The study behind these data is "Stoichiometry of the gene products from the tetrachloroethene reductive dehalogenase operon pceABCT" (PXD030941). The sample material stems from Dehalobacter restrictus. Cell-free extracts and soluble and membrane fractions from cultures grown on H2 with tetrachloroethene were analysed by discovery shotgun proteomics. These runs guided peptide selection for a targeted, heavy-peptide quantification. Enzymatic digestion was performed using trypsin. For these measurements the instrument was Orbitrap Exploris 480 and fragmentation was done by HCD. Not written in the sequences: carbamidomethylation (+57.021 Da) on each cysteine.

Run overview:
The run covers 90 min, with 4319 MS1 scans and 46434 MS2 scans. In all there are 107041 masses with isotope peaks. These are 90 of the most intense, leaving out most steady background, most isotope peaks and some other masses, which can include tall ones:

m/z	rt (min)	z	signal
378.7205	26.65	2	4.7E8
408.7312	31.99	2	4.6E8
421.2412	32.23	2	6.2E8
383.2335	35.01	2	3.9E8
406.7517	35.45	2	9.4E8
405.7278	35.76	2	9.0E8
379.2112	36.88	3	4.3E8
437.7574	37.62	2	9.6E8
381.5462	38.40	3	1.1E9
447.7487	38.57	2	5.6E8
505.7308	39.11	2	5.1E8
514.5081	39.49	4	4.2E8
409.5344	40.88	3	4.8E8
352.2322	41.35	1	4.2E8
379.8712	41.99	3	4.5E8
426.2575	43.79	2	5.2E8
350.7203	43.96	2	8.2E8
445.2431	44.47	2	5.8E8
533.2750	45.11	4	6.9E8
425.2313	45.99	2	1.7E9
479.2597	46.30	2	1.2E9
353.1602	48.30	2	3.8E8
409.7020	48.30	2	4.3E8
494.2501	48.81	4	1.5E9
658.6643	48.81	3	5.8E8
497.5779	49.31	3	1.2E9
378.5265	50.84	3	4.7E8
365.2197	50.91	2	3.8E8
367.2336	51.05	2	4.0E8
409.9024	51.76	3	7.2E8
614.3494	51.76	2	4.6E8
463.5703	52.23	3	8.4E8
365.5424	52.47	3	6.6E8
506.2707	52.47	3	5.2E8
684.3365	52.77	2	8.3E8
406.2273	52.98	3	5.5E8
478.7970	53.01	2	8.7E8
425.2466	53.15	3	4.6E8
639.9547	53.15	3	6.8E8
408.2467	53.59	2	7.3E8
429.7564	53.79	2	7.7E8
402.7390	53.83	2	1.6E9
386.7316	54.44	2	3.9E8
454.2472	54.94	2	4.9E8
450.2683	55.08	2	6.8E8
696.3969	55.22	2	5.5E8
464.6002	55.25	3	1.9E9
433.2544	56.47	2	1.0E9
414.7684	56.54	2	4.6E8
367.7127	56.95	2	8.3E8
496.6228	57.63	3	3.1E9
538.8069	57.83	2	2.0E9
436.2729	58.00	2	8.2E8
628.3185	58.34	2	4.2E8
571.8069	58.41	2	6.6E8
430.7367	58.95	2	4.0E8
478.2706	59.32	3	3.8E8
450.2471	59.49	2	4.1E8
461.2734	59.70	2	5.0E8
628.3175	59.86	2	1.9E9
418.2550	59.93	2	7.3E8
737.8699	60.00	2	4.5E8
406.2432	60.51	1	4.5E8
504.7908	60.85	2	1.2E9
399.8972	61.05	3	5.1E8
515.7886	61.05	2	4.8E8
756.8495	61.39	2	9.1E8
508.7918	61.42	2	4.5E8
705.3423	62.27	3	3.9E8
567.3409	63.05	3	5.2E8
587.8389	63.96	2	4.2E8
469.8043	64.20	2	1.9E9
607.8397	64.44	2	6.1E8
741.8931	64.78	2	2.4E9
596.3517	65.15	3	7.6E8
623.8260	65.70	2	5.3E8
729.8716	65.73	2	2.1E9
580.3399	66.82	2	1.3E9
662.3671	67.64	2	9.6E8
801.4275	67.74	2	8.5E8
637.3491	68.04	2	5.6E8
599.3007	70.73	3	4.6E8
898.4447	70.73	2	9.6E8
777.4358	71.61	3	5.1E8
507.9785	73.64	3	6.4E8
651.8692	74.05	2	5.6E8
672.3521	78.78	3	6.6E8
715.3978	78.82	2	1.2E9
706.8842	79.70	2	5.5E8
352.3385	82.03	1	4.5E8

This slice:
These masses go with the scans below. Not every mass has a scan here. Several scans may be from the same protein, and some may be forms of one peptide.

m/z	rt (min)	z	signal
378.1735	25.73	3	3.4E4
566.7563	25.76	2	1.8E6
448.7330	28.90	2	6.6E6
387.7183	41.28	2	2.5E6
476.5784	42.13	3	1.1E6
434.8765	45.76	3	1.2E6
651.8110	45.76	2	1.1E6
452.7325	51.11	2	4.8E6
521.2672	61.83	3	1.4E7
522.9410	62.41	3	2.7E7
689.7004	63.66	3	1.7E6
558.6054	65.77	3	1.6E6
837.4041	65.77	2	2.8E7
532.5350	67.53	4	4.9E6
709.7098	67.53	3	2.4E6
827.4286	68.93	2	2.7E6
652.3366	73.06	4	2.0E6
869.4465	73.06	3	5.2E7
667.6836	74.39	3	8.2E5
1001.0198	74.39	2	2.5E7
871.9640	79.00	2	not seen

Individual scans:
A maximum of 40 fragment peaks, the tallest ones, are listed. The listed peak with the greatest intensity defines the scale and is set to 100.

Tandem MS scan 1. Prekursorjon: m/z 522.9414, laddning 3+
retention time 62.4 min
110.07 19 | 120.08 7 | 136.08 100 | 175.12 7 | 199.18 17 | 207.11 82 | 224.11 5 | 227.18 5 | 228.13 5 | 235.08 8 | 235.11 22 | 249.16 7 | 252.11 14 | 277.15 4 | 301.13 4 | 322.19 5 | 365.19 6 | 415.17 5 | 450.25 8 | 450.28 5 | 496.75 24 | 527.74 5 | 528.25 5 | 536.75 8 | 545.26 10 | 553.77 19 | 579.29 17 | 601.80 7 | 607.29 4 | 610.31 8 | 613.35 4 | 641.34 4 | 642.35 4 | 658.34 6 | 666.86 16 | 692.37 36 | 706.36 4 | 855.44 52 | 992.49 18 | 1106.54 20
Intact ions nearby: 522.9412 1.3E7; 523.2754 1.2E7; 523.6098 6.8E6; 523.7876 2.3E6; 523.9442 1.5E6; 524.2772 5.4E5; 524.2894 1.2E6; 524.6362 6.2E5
Plausible peptides: {"AYLINHYLEQFR": "about even", "AYLLNHYLEQFR": "about even"}
I/L variants: identical fragment masses.
Fragment assignments, taking the likeliest candidate: y1 175.12 | y2 322.19 | y3 450.25 | y4 579.29 | y5 692.37 | y6 855.44 | y7 992.49 | y7 2+ 496.75 | y8 1106.54 | y8 2+ 553.77 | y9 2+ 610.31 | y10 2+ 666.86 | b2 235.11 | y8-NH3 2+ 545.26 | y9-NH3 2+ 601.80 | y10-NH3 2+ 658.34 | a2 207.11 | int. LI-CO 199.18 | int. NH-CO 224.11 | int. LI 227.18 | int. IN 228.13 | int. YL-CO 249.16 | int. NH 252.11 | int. YL 277.15 | int. HY 301.13 | int. INH 365.19 | int. NHY 415.17 | H immonium 110.07 | F immonium 120.08 | Y immonium 136.08

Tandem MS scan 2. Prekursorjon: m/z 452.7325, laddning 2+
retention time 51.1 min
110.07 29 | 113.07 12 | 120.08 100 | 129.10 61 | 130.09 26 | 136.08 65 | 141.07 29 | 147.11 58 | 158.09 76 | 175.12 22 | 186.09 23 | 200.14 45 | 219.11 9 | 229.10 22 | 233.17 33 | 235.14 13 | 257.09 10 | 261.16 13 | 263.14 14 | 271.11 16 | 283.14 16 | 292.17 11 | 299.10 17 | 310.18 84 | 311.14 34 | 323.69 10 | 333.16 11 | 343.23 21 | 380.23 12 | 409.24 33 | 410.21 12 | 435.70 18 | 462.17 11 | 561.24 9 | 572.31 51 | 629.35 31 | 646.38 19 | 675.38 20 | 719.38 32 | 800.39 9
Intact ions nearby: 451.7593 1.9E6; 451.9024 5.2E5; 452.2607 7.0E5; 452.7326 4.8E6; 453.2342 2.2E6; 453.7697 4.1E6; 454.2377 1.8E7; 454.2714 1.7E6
Plausible peptides: {"NAFYVYK": "almost certain"}
Fragment assignments: y1 147.11 | y2 310.18 | y3 409.24 | y4 572.31 | y5 719.38 | b2 186.09 | b3 333.16 | y1-H2O 129.10 | y1-NH3 130.09 | y2-H2O 292.17 | a2 158.09 | int. AF 219.11 | int. YV-CO 235.14 | int. YV 263.14 | int. FY-CO 283.14 | int. FY 311.14 | int. FYV 410.21 | F immonium 120.08 | Y immonium 136.08

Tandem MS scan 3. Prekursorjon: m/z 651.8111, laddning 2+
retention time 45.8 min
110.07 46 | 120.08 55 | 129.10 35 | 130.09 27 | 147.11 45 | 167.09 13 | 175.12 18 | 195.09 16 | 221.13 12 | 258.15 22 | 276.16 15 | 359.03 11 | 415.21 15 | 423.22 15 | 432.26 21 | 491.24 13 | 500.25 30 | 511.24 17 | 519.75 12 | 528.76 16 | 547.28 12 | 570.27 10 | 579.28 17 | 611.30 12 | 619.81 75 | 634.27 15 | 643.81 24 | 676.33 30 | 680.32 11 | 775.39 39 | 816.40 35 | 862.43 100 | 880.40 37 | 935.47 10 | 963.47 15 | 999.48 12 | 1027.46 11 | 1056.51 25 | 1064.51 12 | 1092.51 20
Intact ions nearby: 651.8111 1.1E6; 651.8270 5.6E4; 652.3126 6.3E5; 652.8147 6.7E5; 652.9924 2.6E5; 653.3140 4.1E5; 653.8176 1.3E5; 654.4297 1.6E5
Plausible peptides: {"RQTM[Oxidation]FAEFEK": "highly likely"}
Fragment assignments: y1 147.11 | y2 276.16 | y3 423.22 | b5 680.32 | b7 880.40 | b8 1027.46 | y1-H2O 129.10 | y1-NH3 130.09 | y2-H2O 258.15 | b7-CH4SO 816.40 | b8-CH4SO 963.47 | b9-CH4SO 1092.51 | a8 999.48 | precursor-CH4SO 2+ 619.81 | F immonium 120.08

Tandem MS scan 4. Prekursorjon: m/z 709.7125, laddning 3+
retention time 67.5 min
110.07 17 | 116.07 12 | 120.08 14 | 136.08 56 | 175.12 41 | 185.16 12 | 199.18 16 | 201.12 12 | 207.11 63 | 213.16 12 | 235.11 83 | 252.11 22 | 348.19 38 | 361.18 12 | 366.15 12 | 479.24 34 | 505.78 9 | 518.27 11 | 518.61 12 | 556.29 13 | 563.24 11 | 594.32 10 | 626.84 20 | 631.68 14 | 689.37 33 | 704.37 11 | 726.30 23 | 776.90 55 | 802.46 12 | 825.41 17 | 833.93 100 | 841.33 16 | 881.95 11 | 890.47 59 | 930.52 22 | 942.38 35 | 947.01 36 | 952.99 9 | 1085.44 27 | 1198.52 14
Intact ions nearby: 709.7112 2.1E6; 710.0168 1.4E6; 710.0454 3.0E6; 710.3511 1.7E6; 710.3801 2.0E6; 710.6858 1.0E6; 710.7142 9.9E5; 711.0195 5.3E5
Plausible peptides: {"AYLINHYLEQFRGTVFR": "about even", "AYLLNHYLEQFRGTVFR": "about even"}
I/L variants: identical fragment masses.
Fragment assignments, taking the likeliest candidate: y1 175.12 | y8 2+ 505.78 | y10 2+ 626.84 | y12 2+ 776.90 | y13 2+ 833.93 | y14 2+ 890.47 | y15 2+ 947.01 | y15 3+ 631.68 | b2 235.11 | b3 348.19 | y13-NH3 2+ 825.41 | y14-NH3 2+ 881.95 | a2 207.11 | int. TV 201.12 | int. NH 252.11 | H immonium 110.07 | F immonium 120.08 | Y immonium 136.08

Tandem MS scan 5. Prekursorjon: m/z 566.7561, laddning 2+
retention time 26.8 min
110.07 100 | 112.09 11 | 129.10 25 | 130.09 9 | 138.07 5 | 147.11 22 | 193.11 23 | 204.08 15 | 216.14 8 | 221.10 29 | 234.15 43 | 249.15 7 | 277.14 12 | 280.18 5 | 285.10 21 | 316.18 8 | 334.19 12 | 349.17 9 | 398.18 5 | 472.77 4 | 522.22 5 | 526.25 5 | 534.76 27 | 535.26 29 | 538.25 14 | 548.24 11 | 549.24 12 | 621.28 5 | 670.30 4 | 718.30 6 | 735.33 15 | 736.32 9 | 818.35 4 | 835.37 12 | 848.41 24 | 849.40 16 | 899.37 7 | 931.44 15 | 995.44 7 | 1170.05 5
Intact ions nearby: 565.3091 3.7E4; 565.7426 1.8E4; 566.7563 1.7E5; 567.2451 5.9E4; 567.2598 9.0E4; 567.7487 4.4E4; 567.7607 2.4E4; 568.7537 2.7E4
Plausible peptides: {"HM[Oxidation]INASNDSK": "almost certain"}
Fragment assignments: y1 147.11 | y2 234.15 | y3 349.17 | y6 621.28 | y7 735.33 | y8 848.41 | y9 995.44 | b2 285.10 | b3 398.18 | b6 670.30 | b8 899.37 | y1-H2O 129.10 | y1-NH3 130.09 | y2-H2O 216.14 | y7-NH3 718.30 | y9-CH4SO 931.44 | b2-CH4SO 221.10 | b3-CH4SO 334.19 | b8-CH4SO 835.37 | precursor-CH4SO 2+ 534.76 | H immonium 110.07 | precursor-CH4SO 2+ 13C 535.26

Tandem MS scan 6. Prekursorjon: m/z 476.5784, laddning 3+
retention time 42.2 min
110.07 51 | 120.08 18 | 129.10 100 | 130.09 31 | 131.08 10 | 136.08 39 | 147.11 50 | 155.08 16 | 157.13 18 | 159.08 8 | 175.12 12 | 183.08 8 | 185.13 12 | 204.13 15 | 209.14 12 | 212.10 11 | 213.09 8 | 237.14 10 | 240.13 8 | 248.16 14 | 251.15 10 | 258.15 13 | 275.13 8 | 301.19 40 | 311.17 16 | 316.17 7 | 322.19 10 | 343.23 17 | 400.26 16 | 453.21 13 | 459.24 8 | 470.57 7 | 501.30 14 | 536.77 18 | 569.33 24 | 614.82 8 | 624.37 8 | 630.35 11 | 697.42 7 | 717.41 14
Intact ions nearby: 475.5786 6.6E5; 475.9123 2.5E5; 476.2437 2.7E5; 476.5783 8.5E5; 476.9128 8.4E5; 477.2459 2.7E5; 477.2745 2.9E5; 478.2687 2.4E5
Plausible peptides: {"QAGVDMEKPEPVK": "almost certain"}
Fragment assignments: y1 147.11 | y3 343.23 | y5 569.33 | y6 697.42 | y9 2+ 536.77 | y11 2+ 614.82 | y1-H2O 129.10 | y1-NH3 130.09 | b2-NH3 183.08 | b5-H2O 453.21 | precursor-H2O 3+ 470.57

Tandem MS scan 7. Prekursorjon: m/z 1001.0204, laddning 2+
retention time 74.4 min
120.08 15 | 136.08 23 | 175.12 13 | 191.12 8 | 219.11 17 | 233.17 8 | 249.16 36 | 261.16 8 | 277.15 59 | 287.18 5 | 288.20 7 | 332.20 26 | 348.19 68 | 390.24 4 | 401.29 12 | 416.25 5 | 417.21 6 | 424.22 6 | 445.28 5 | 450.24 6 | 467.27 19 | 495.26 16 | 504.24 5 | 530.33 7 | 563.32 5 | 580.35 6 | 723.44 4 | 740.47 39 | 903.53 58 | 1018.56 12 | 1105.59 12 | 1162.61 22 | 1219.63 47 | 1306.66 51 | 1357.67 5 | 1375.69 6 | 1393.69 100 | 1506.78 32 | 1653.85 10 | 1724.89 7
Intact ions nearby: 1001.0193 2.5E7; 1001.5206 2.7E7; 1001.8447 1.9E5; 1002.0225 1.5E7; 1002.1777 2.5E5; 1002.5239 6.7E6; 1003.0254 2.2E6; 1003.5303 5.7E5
Plausible peptides: {"YLAFLSSGGSDYPIELLR": "almost certain"}
Fragment assignments: y1 175.12 | y2 288.20 | y3 401.29 | y4 530.33 | y6 740.47 | y7 903.53 | y8 1018.56 | y9 1105.59 | y10 1162.61 | y11 1219.63 | y12 1306.66 | y13 1393.69 | y14 1506.78 | y15 1653.85 | y16 1724.89 | b2 277.15 | b3 348.19 | b4 495.26 | y6-NH3 723.44 | y13-H2O 1375.69 | a2 249.16 | a4 467.27 | int. AF-CO 191.12 | int. AF 219.11 | int. FL-CO 233.17 | int. FL 261.16 | int. LAF 332.20 | int. LAFL 445.28 | F immonium 120.08 | Y immonium 136.08

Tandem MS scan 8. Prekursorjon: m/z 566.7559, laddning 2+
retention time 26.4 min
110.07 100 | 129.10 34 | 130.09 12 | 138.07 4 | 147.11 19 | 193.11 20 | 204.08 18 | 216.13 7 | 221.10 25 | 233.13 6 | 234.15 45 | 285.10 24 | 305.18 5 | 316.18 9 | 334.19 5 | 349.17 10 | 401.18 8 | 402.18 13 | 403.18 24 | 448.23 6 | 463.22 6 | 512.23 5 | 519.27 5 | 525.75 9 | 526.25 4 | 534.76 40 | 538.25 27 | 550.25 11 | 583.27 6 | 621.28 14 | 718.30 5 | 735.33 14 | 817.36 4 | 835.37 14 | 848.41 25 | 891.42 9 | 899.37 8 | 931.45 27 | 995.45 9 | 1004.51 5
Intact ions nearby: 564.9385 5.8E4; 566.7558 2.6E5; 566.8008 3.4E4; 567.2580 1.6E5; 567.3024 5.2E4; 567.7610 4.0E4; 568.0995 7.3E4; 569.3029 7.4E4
Same precursor as scan 5 and at about the same time. Shared peaks include scan 5's b8, y1, y2, y3, y6, y7, y8 and y9.
Plausible peptides: {"HM[Oxidation]INASNDSK": "almost certain"}
Fragment assignments: y1 147.11 | y2 234.15 | y3 349.17 | y4 463.22 | y5 550.25 | y6 621.28 | y7 735.33 | y8 848.41 | y9 995.45 | b2 285.10 | b4 512.23 | b5 583.27 | b8 899.37 | y1-H2O 129.10 | y1-NH3 130.09 | y2-H2O 216.13 | y7-NH3 718.30 | y9-CH4SO 931.45 | b2-CH4SO 221.10 | b3-CH4SO 334.19 | b4-CH4SO 448.23 | b5-CH4SO 519.27 | b8-CH4SO 835.37 | precursor-CH4SO 2+ 534.76 | H immonium 110.07

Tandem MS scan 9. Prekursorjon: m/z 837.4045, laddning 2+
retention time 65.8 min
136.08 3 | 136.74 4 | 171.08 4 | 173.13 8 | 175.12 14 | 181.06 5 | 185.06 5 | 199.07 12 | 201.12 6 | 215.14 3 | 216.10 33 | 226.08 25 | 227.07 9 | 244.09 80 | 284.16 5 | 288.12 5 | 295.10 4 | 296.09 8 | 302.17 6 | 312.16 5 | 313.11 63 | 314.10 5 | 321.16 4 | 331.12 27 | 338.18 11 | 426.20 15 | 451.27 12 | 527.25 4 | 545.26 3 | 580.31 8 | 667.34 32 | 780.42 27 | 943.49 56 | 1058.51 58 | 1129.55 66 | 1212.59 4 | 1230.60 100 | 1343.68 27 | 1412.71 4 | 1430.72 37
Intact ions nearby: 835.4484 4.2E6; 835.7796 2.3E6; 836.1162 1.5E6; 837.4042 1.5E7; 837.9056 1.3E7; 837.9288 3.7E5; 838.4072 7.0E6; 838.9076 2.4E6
Plausible peptides: {"NESLTADYLSEIYR": "almost certain"}
Fragment assignments: y1 175.12 | y2 338.18 | y3 451.27 | y4 580.31 | y5 667.34 | y6 780.42 | y7 943.49 | y8 1058.51 | y9 1129.55 | y10 1230.60 | y11 1343.68 | y12 1430.72 | b2 244.09 | b3 331.12 | b5 545.26 | y2-NH3 321.16 | y10-H2O 1212.59 | y12-H2O 1412.71 | b2-H2O 226.08 | b2-NH3 227.07 | b3-H2O 313.11 | b3-NH3 314.10 | b4-H2O 426.20 | b5-H2O 527.25 | a2 216.10 | int. SL-CO 173.13 | int. SL 201.12 | int. LT 215.14 | int. SLT-H2O 284.16 | int. TAD 288.12 | int. SLT 302.17 | Y immonium 136.08

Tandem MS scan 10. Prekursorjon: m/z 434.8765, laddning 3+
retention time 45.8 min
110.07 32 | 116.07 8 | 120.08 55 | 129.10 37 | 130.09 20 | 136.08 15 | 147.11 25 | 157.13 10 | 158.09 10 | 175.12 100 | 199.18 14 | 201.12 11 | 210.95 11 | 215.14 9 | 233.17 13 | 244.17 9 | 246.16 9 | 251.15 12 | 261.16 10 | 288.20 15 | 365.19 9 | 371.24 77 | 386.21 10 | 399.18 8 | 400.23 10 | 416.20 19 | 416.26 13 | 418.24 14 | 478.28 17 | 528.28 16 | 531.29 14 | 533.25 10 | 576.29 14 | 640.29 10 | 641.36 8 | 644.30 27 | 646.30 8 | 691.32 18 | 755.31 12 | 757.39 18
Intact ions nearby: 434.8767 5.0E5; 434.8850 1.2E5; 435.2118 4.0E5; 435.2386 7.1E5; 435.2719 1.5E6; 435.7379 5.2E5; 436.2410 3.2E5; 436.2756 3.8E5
Plausible peptides: none found

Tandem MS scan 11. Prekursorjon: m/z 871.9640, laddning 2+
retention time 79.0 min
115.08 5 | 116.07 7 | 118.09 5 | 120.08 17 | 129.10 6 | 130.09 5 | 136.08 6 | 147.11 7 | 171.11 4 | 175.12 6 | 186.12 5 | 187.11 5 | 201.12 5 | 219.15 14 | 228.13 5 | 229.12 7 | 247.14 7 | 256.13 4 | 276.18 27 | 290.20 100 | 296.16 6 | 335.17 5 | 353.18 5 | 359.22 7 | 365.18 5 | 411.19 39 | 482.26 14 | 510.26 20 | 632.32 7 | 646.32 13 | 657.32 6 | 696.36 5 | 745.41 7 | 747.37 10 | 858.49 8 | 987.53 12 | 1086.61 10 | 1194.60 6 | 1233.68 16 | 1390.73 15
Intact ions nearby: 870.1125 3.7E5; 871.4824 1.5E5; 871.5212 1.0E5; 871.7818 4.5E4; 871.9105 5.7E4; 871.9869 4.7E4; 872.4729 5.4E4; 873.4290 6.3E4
Plausible peptides: {"[Gln->pyro-Glu]-QALDVFVELLDQLEK": "almost certain"}
Fragment assignments: y1 147.11 | y5 632.32 | y6 745.41 | y7 858.49 | y8 987.53 | y9 1086.61 | y10 1233.68 | b3 296.16 | b4 411.19 | b5 510.26 | b6 657.32 | y1-H2O 129.10 | y1-NH3 130.09 | a5 482.26 | F immonium 120.08

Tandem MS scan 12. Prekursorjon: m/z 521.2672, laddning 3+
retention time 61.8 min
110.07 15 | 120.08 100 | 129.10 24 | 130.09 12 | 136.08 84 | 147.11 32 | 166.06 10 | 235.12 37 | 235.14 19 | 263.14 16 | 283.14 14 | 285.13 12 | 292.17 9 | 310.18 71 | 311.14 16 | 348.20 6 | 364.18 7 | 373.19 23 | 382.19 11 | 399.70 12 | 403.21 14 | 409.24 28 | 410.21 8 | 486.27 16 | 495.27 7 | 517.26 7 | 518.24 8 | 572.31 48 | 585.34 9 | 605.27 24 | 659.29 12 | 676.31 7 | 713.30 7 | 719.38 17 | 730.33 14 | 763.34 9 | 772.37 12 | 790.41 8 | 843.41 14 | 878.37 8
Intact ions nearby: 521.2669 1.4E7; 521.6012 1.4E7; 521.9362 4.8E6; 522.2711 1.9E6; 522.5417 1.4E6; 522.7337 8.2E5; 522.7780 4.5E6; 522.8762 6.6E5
Compared with scan 2, the neutral mass is about 657.33 Da heavier. Shared peaks include that scan's y1, y2, y3, y4 and y5. Moved by the same mass: scan 2's b2 to 843.41 (b7 here).
Plausible peptides: {"IPHFYNAFYVYK": "almost certain"}
Fragment assignments: y1 147.11 | y2 310.18 | y3 409.24 | y4 572.31 | y5 719.38 | y6 790.41 | b3 348.20 | b4 495.27 | b6 772.37 | b7 843.41 | y1-H2O 129.10 | y1-NH3 130.09 | y2-H2O 292.17 | int. PH 235.12 | int. YV-CO 235.14 | int. YV 263.14 | int. FY-CO 283.14 | int. HF 285.13 | int. FY 311.14 | int. PHF 382.19 | int. FYV 410.21 | int. PHFYN 659.29 | int. PHFYNA 730.33 | H immonium 110.07 | F immonium 120.08 | Y immonium 136.08

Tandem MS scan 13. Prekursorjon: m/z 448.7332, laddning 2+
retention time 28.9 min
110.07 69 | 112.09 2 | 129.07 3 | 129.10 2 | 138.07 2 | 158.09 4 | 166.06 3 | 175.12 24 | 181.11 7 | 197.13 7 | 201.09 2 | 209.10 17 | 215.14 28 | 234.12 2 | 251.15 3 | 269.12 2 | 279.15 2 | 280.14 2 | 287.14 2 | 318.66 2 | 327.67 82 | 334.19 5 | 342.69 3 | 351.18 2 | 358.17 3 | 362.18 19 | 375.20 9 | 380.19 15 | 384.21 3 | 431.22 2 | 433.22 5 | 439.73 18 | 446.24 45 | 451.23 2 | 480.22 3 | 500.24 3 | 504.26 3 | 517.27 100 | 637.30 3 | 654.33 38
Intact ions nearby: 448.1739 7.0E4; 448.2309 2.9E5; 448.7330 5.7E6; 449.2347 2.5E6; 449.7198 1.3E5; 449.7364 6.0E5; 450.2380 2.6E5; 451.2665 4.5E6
Plausible peptides: {"EIHAAAER": "almost certain"}
Fragment assignments: y1 175.12 | y3 375.20 | y4 446.24 | y5 517.27 | y6 654.33 | y6 2+ 327.67 | y7 2+ 384.21 | b3 380.19 | b4 451.23 | y1-NH3 158.09 | y2-NH3 287.14 | y3-NH3 358.17 | y5-NH3 500.24 | y6-NH3 637.30 | y6-H2O 2+ 318.66 | b3-H2O 362.18 | b4-H2O 433.22 | b5-H2O 504.26 | a2 215.14 | precursor-H2O 2+ 439.73 | int. HA-CO 181.11 | int. AE 201.09 | int. HA 209.10 | int. IH 251.15 | int. HAA 280.14 | int. HAAA 351.18 | H immonium 110.07 | R-NH3 immonium 112.09

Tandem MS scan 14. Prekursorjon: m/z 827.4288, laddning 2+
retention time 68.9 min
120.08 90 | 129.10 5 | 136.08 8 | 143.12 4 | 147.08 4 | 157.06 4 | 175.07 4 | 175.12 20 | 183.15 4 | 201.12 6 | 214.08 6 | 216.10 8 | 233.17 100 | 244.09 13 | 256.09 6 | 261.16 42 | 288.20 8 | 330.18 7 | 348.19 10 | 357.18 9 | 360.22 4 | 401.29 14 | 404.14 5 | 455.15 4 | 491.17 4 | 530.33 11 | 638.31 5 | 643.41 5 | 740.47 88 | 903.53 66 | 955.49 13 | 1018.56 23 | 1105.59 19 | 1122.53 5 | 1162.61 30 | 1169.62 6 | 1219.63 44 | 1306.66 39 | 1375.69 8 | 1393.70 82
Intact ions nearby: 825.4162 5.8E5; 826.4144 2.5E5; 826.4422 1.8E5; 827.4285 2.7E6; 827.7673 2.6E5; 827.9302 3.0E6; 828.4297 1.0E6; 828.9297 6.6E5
Relative to scan 7, the neutral mass is about 347.18 Da lighter. Shared peaks include that scan's y6, y7, y8, y9, y10, y11, y12 and y13.
Plausible peptides: {"FLSSGGSDYPIELLR": "almost certain"}
Fragment assignments: y1 175.12 | y2 288.20 | y3 401.29 | y4 530.33 | y5 643.41 | y6 740.47 | y7 903.53 | y8 1018.56 | y9 1105.59 | y10 1162.61 | y11 1219.63 | y12 1306.66 | y13 1393.70 | b2 261.16 | b3 348.19 | y13-H2O 1375.69 | b3-H2O 330.18 | a2 233.17 | int. SS-CO 147.08 | int. SS-H2O 157.06 | int. SS 175.07 | int. LS 201.12 | F immonium 120.08 | Y immonium 136.08

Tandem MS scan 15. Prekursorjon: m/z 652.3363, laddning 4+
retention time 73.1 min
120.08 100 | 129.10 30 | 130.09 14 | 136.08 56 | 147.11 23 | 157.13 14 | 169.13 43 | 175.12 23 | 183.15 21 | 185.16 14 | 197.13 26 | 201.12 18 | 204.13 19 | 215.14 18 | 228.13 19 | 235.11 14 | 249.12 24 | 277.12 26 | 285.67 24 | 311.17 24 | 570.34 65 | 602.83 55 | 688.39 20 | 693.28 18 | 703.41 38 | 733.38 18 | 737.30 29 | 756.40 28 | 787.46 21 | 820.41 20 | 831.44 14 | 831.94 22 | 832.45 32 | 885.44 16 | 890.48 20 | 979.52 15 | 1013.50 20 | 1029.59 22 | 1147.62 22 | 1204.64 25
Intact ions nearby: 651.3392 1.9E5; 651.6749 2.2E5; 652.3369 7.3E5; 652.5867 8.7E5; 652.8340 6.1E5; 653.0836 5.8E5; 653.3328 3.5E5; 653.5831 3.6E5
Plausible peptides: {"YATGFSAATALAQQIVQEGEPAVQR": "highly likely"}
Fragment assignments: y1 175.12 | y5 570.34 | y5 2+ 285.67 | y7 756.40 | y8 885.44 | y9 1013.50 | b2 235.11 | F immonium 120.08 | Y immonium 136.08

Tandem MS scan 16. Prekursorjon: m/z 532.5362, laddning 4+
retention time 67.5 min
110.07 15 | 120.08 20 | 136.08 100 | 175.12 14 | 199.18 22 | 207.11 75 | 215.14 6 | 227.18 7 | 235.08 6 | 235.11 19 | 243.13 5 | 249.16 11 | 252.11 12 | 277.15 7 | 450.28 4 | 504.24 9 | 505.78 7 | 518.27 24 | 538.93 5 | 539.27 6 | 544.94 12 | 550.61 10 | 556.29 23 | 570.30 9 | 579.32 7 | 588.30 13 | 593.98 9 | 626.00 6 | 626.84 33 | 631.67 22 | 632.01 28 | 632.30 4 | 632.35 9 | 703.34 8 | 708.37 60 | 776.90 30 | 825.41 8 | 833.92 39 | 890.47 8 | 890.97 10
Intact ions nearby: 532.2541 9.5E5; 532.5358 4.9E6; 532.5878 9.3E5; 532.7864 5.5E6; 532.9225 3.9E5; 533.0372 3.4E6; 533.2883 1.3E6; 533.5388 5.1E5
Plausible peptides: {"AYLINHYLEQFRGTVFR": "about even", "AYLLNHYLEQFRGTVFR": "about even"}
I/L variants: identical fragment masses.
Fragment assignments, taking the likeliest candidate: y1 175.12 | y5 579.32 | y8 2+ 505.78 | y9 2+ 570.30 | y10 2+ 626.84 | y11 2+ 708.37 | y12 2+ 776.90 | y12 3+ 518.27 | y13 2+ 833.92 | y13 3+ 556.29 | y14 2+ 890.47 | y14 3+ 593.98 | y15 3+ 631.67 | b2 235.11 | y13-NH3 2+ 825.41 | a2 207.11 | int. LI-CO 199.18 | int. LE-CO 215.14 | int. LI 227.18 | int. LE 243.13 | int. YL-CO 249.16 | int. NH 252.11 | int. YL 277.15 | H immonium 110.07 | F immonium 120.08 | Y immonium 136.08 | y15 3+ 13C 632.01 | y14 2+ 13C 890.97

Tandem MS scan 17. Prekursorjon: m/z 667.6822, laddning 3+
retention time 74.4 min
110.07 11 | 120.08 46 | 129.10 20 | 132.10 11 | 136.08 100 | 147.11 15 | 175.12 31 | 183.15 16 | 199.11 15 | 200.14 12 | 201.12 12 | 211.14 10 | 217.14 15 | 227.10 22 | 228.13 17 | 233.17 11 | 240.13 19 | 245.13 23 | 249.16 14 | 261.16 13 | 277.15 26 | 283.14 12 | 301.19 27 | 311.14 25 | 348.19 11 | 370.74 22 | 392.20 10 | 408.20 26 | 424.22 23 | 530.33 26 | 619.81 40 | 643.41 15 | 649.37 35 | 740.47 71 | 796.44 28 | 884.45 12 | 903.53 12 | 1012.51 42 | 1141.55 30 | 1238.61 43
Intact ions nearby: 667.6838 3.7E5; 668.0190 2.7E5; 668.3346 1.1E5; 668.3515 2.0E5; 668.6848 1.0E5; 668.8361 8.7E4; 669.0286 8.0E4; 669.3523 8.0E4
Same neutral mass as scan 7, at another charge and at about the same time. The peaks in common include that scan's b2, b3, y1, y4, y6 and y7.
Plausible peptides: {"YLAFLSSGGSDYPIELLR": "highly likely"}
Fragment assignments: y1 175.12 | y4 530.33 | y5 643.41 | y6 740.47 | y6 2+ 370.74 | y7 903.53 | b2 277.15 | b3 348.19 | a2 249.16 | F immonium 120.08 | Y immonium 136.08

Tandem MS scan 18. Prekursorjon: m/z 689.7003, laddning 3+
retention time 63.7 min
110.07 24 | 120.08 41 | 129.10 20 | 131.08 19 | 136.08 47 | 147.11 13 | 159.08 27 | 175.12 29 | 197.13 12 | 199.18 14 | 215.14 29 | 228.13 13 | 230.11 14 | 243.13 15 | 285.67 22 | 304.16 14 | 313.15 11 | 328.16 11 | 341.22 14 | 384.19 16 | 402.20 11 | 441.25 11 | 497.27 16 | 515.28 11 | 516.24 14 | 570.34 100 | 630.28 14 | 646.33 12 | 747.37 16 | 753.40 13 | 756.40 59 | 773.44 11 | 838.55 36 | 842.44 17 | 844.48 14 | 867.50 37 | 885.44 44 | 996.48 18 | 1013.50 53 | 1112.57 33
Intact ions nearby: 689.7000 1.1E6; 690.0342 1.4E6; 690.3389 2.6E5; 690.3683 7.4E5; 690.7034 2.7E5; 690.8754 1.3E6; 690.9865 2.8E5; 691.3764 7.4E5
Against scan 15, this peptide measures about 539.24 Da lighter. Shared peaks include that scan's y1, y5, y5 2+, y7, y8 and y9.
Plausible peptides: {"SAATALAQQIVQEGEPAVQR": "almost certain"}
Fragment assignments: y1 175.12 | y5 570.34 | y5 2+ 285.67 | y7 756.40 | y8 885.44 | y9 1013.50 | y10 1112.57 | b2 159.08 | b3 230.11 | b5 402.20 | b6 515.28 | b9 842.44 | y9-NH3 996.48 | b4-H2O 313.15 | b5-H2O 384.19 | b6-H2O 497.27 | a2 131.08 | int. VQ 228.13 | int. AQQ 328.16 | int. QIV 341.22 | int. LAQQ 441.25

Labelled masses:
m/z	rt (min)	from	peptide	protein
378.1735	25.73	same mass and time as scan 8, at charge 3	HM[Oxidation]INASNDSK	pepF
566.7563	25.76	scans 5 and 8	HM[Oxidation]INASNDSK	pepF
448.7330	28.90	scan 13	EIHAAAER	pepF
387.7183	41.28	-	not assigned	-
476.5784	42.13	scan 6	QAGVDMEKPEPVK	pepF
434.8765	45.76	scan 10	not assigned	-
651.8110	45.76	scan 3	RQTM[Oxidation]FAEFEK	pepF
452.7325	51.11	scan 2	NAFYVYK	pepF
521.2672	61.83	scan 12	IPHFYNAFYVYK	pepF
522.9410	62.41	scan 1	AYLINHYLEQFR (I or L uncertain)	pepF
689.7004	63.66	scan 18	SAATALAQQIVQEGEPAVQR	pepF
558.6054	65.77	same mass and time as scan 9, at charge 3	NESLTADYLSEIYR	pepF
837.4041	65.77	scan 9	NESLTADYLSEIYR	pepF
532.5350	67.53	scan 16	AYLINHYLEQFRGTVFR (I or L uncertain)	pepF
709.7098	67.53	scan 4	AYLINHYLEQFRGTVFR (I or L uncertain)	pepF
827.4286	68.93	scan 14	FLSSGGSDYPIELLR	pepF
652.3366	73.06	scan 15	YATGFSAATALAQQIVQEGEPAVQR	pepF
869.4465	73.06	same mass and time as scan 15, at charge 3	YATGFSAATALAQQIVQEGEPAVQR	pepF
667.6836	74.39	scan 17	YLAFLSSGGSDYPIELLR	pepF
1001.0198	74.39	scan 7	YLAFLSSGGSDYPIELLR	pepF
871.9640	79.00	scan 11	[Gln->pyro-Glu]-QALDVFVELLDQLEK	pepF

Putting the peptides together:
- Scans 1, 2, 3, 4, 5, 6, 7, 8, 9, 11, 12, 13, 14, 15, 16, 17 and 18: 14 peptides of Oligopeptidase F (pepF, A0A857DHE3). These scans cover residues 430-439, 442-489 and 513-595 of its 599 residues.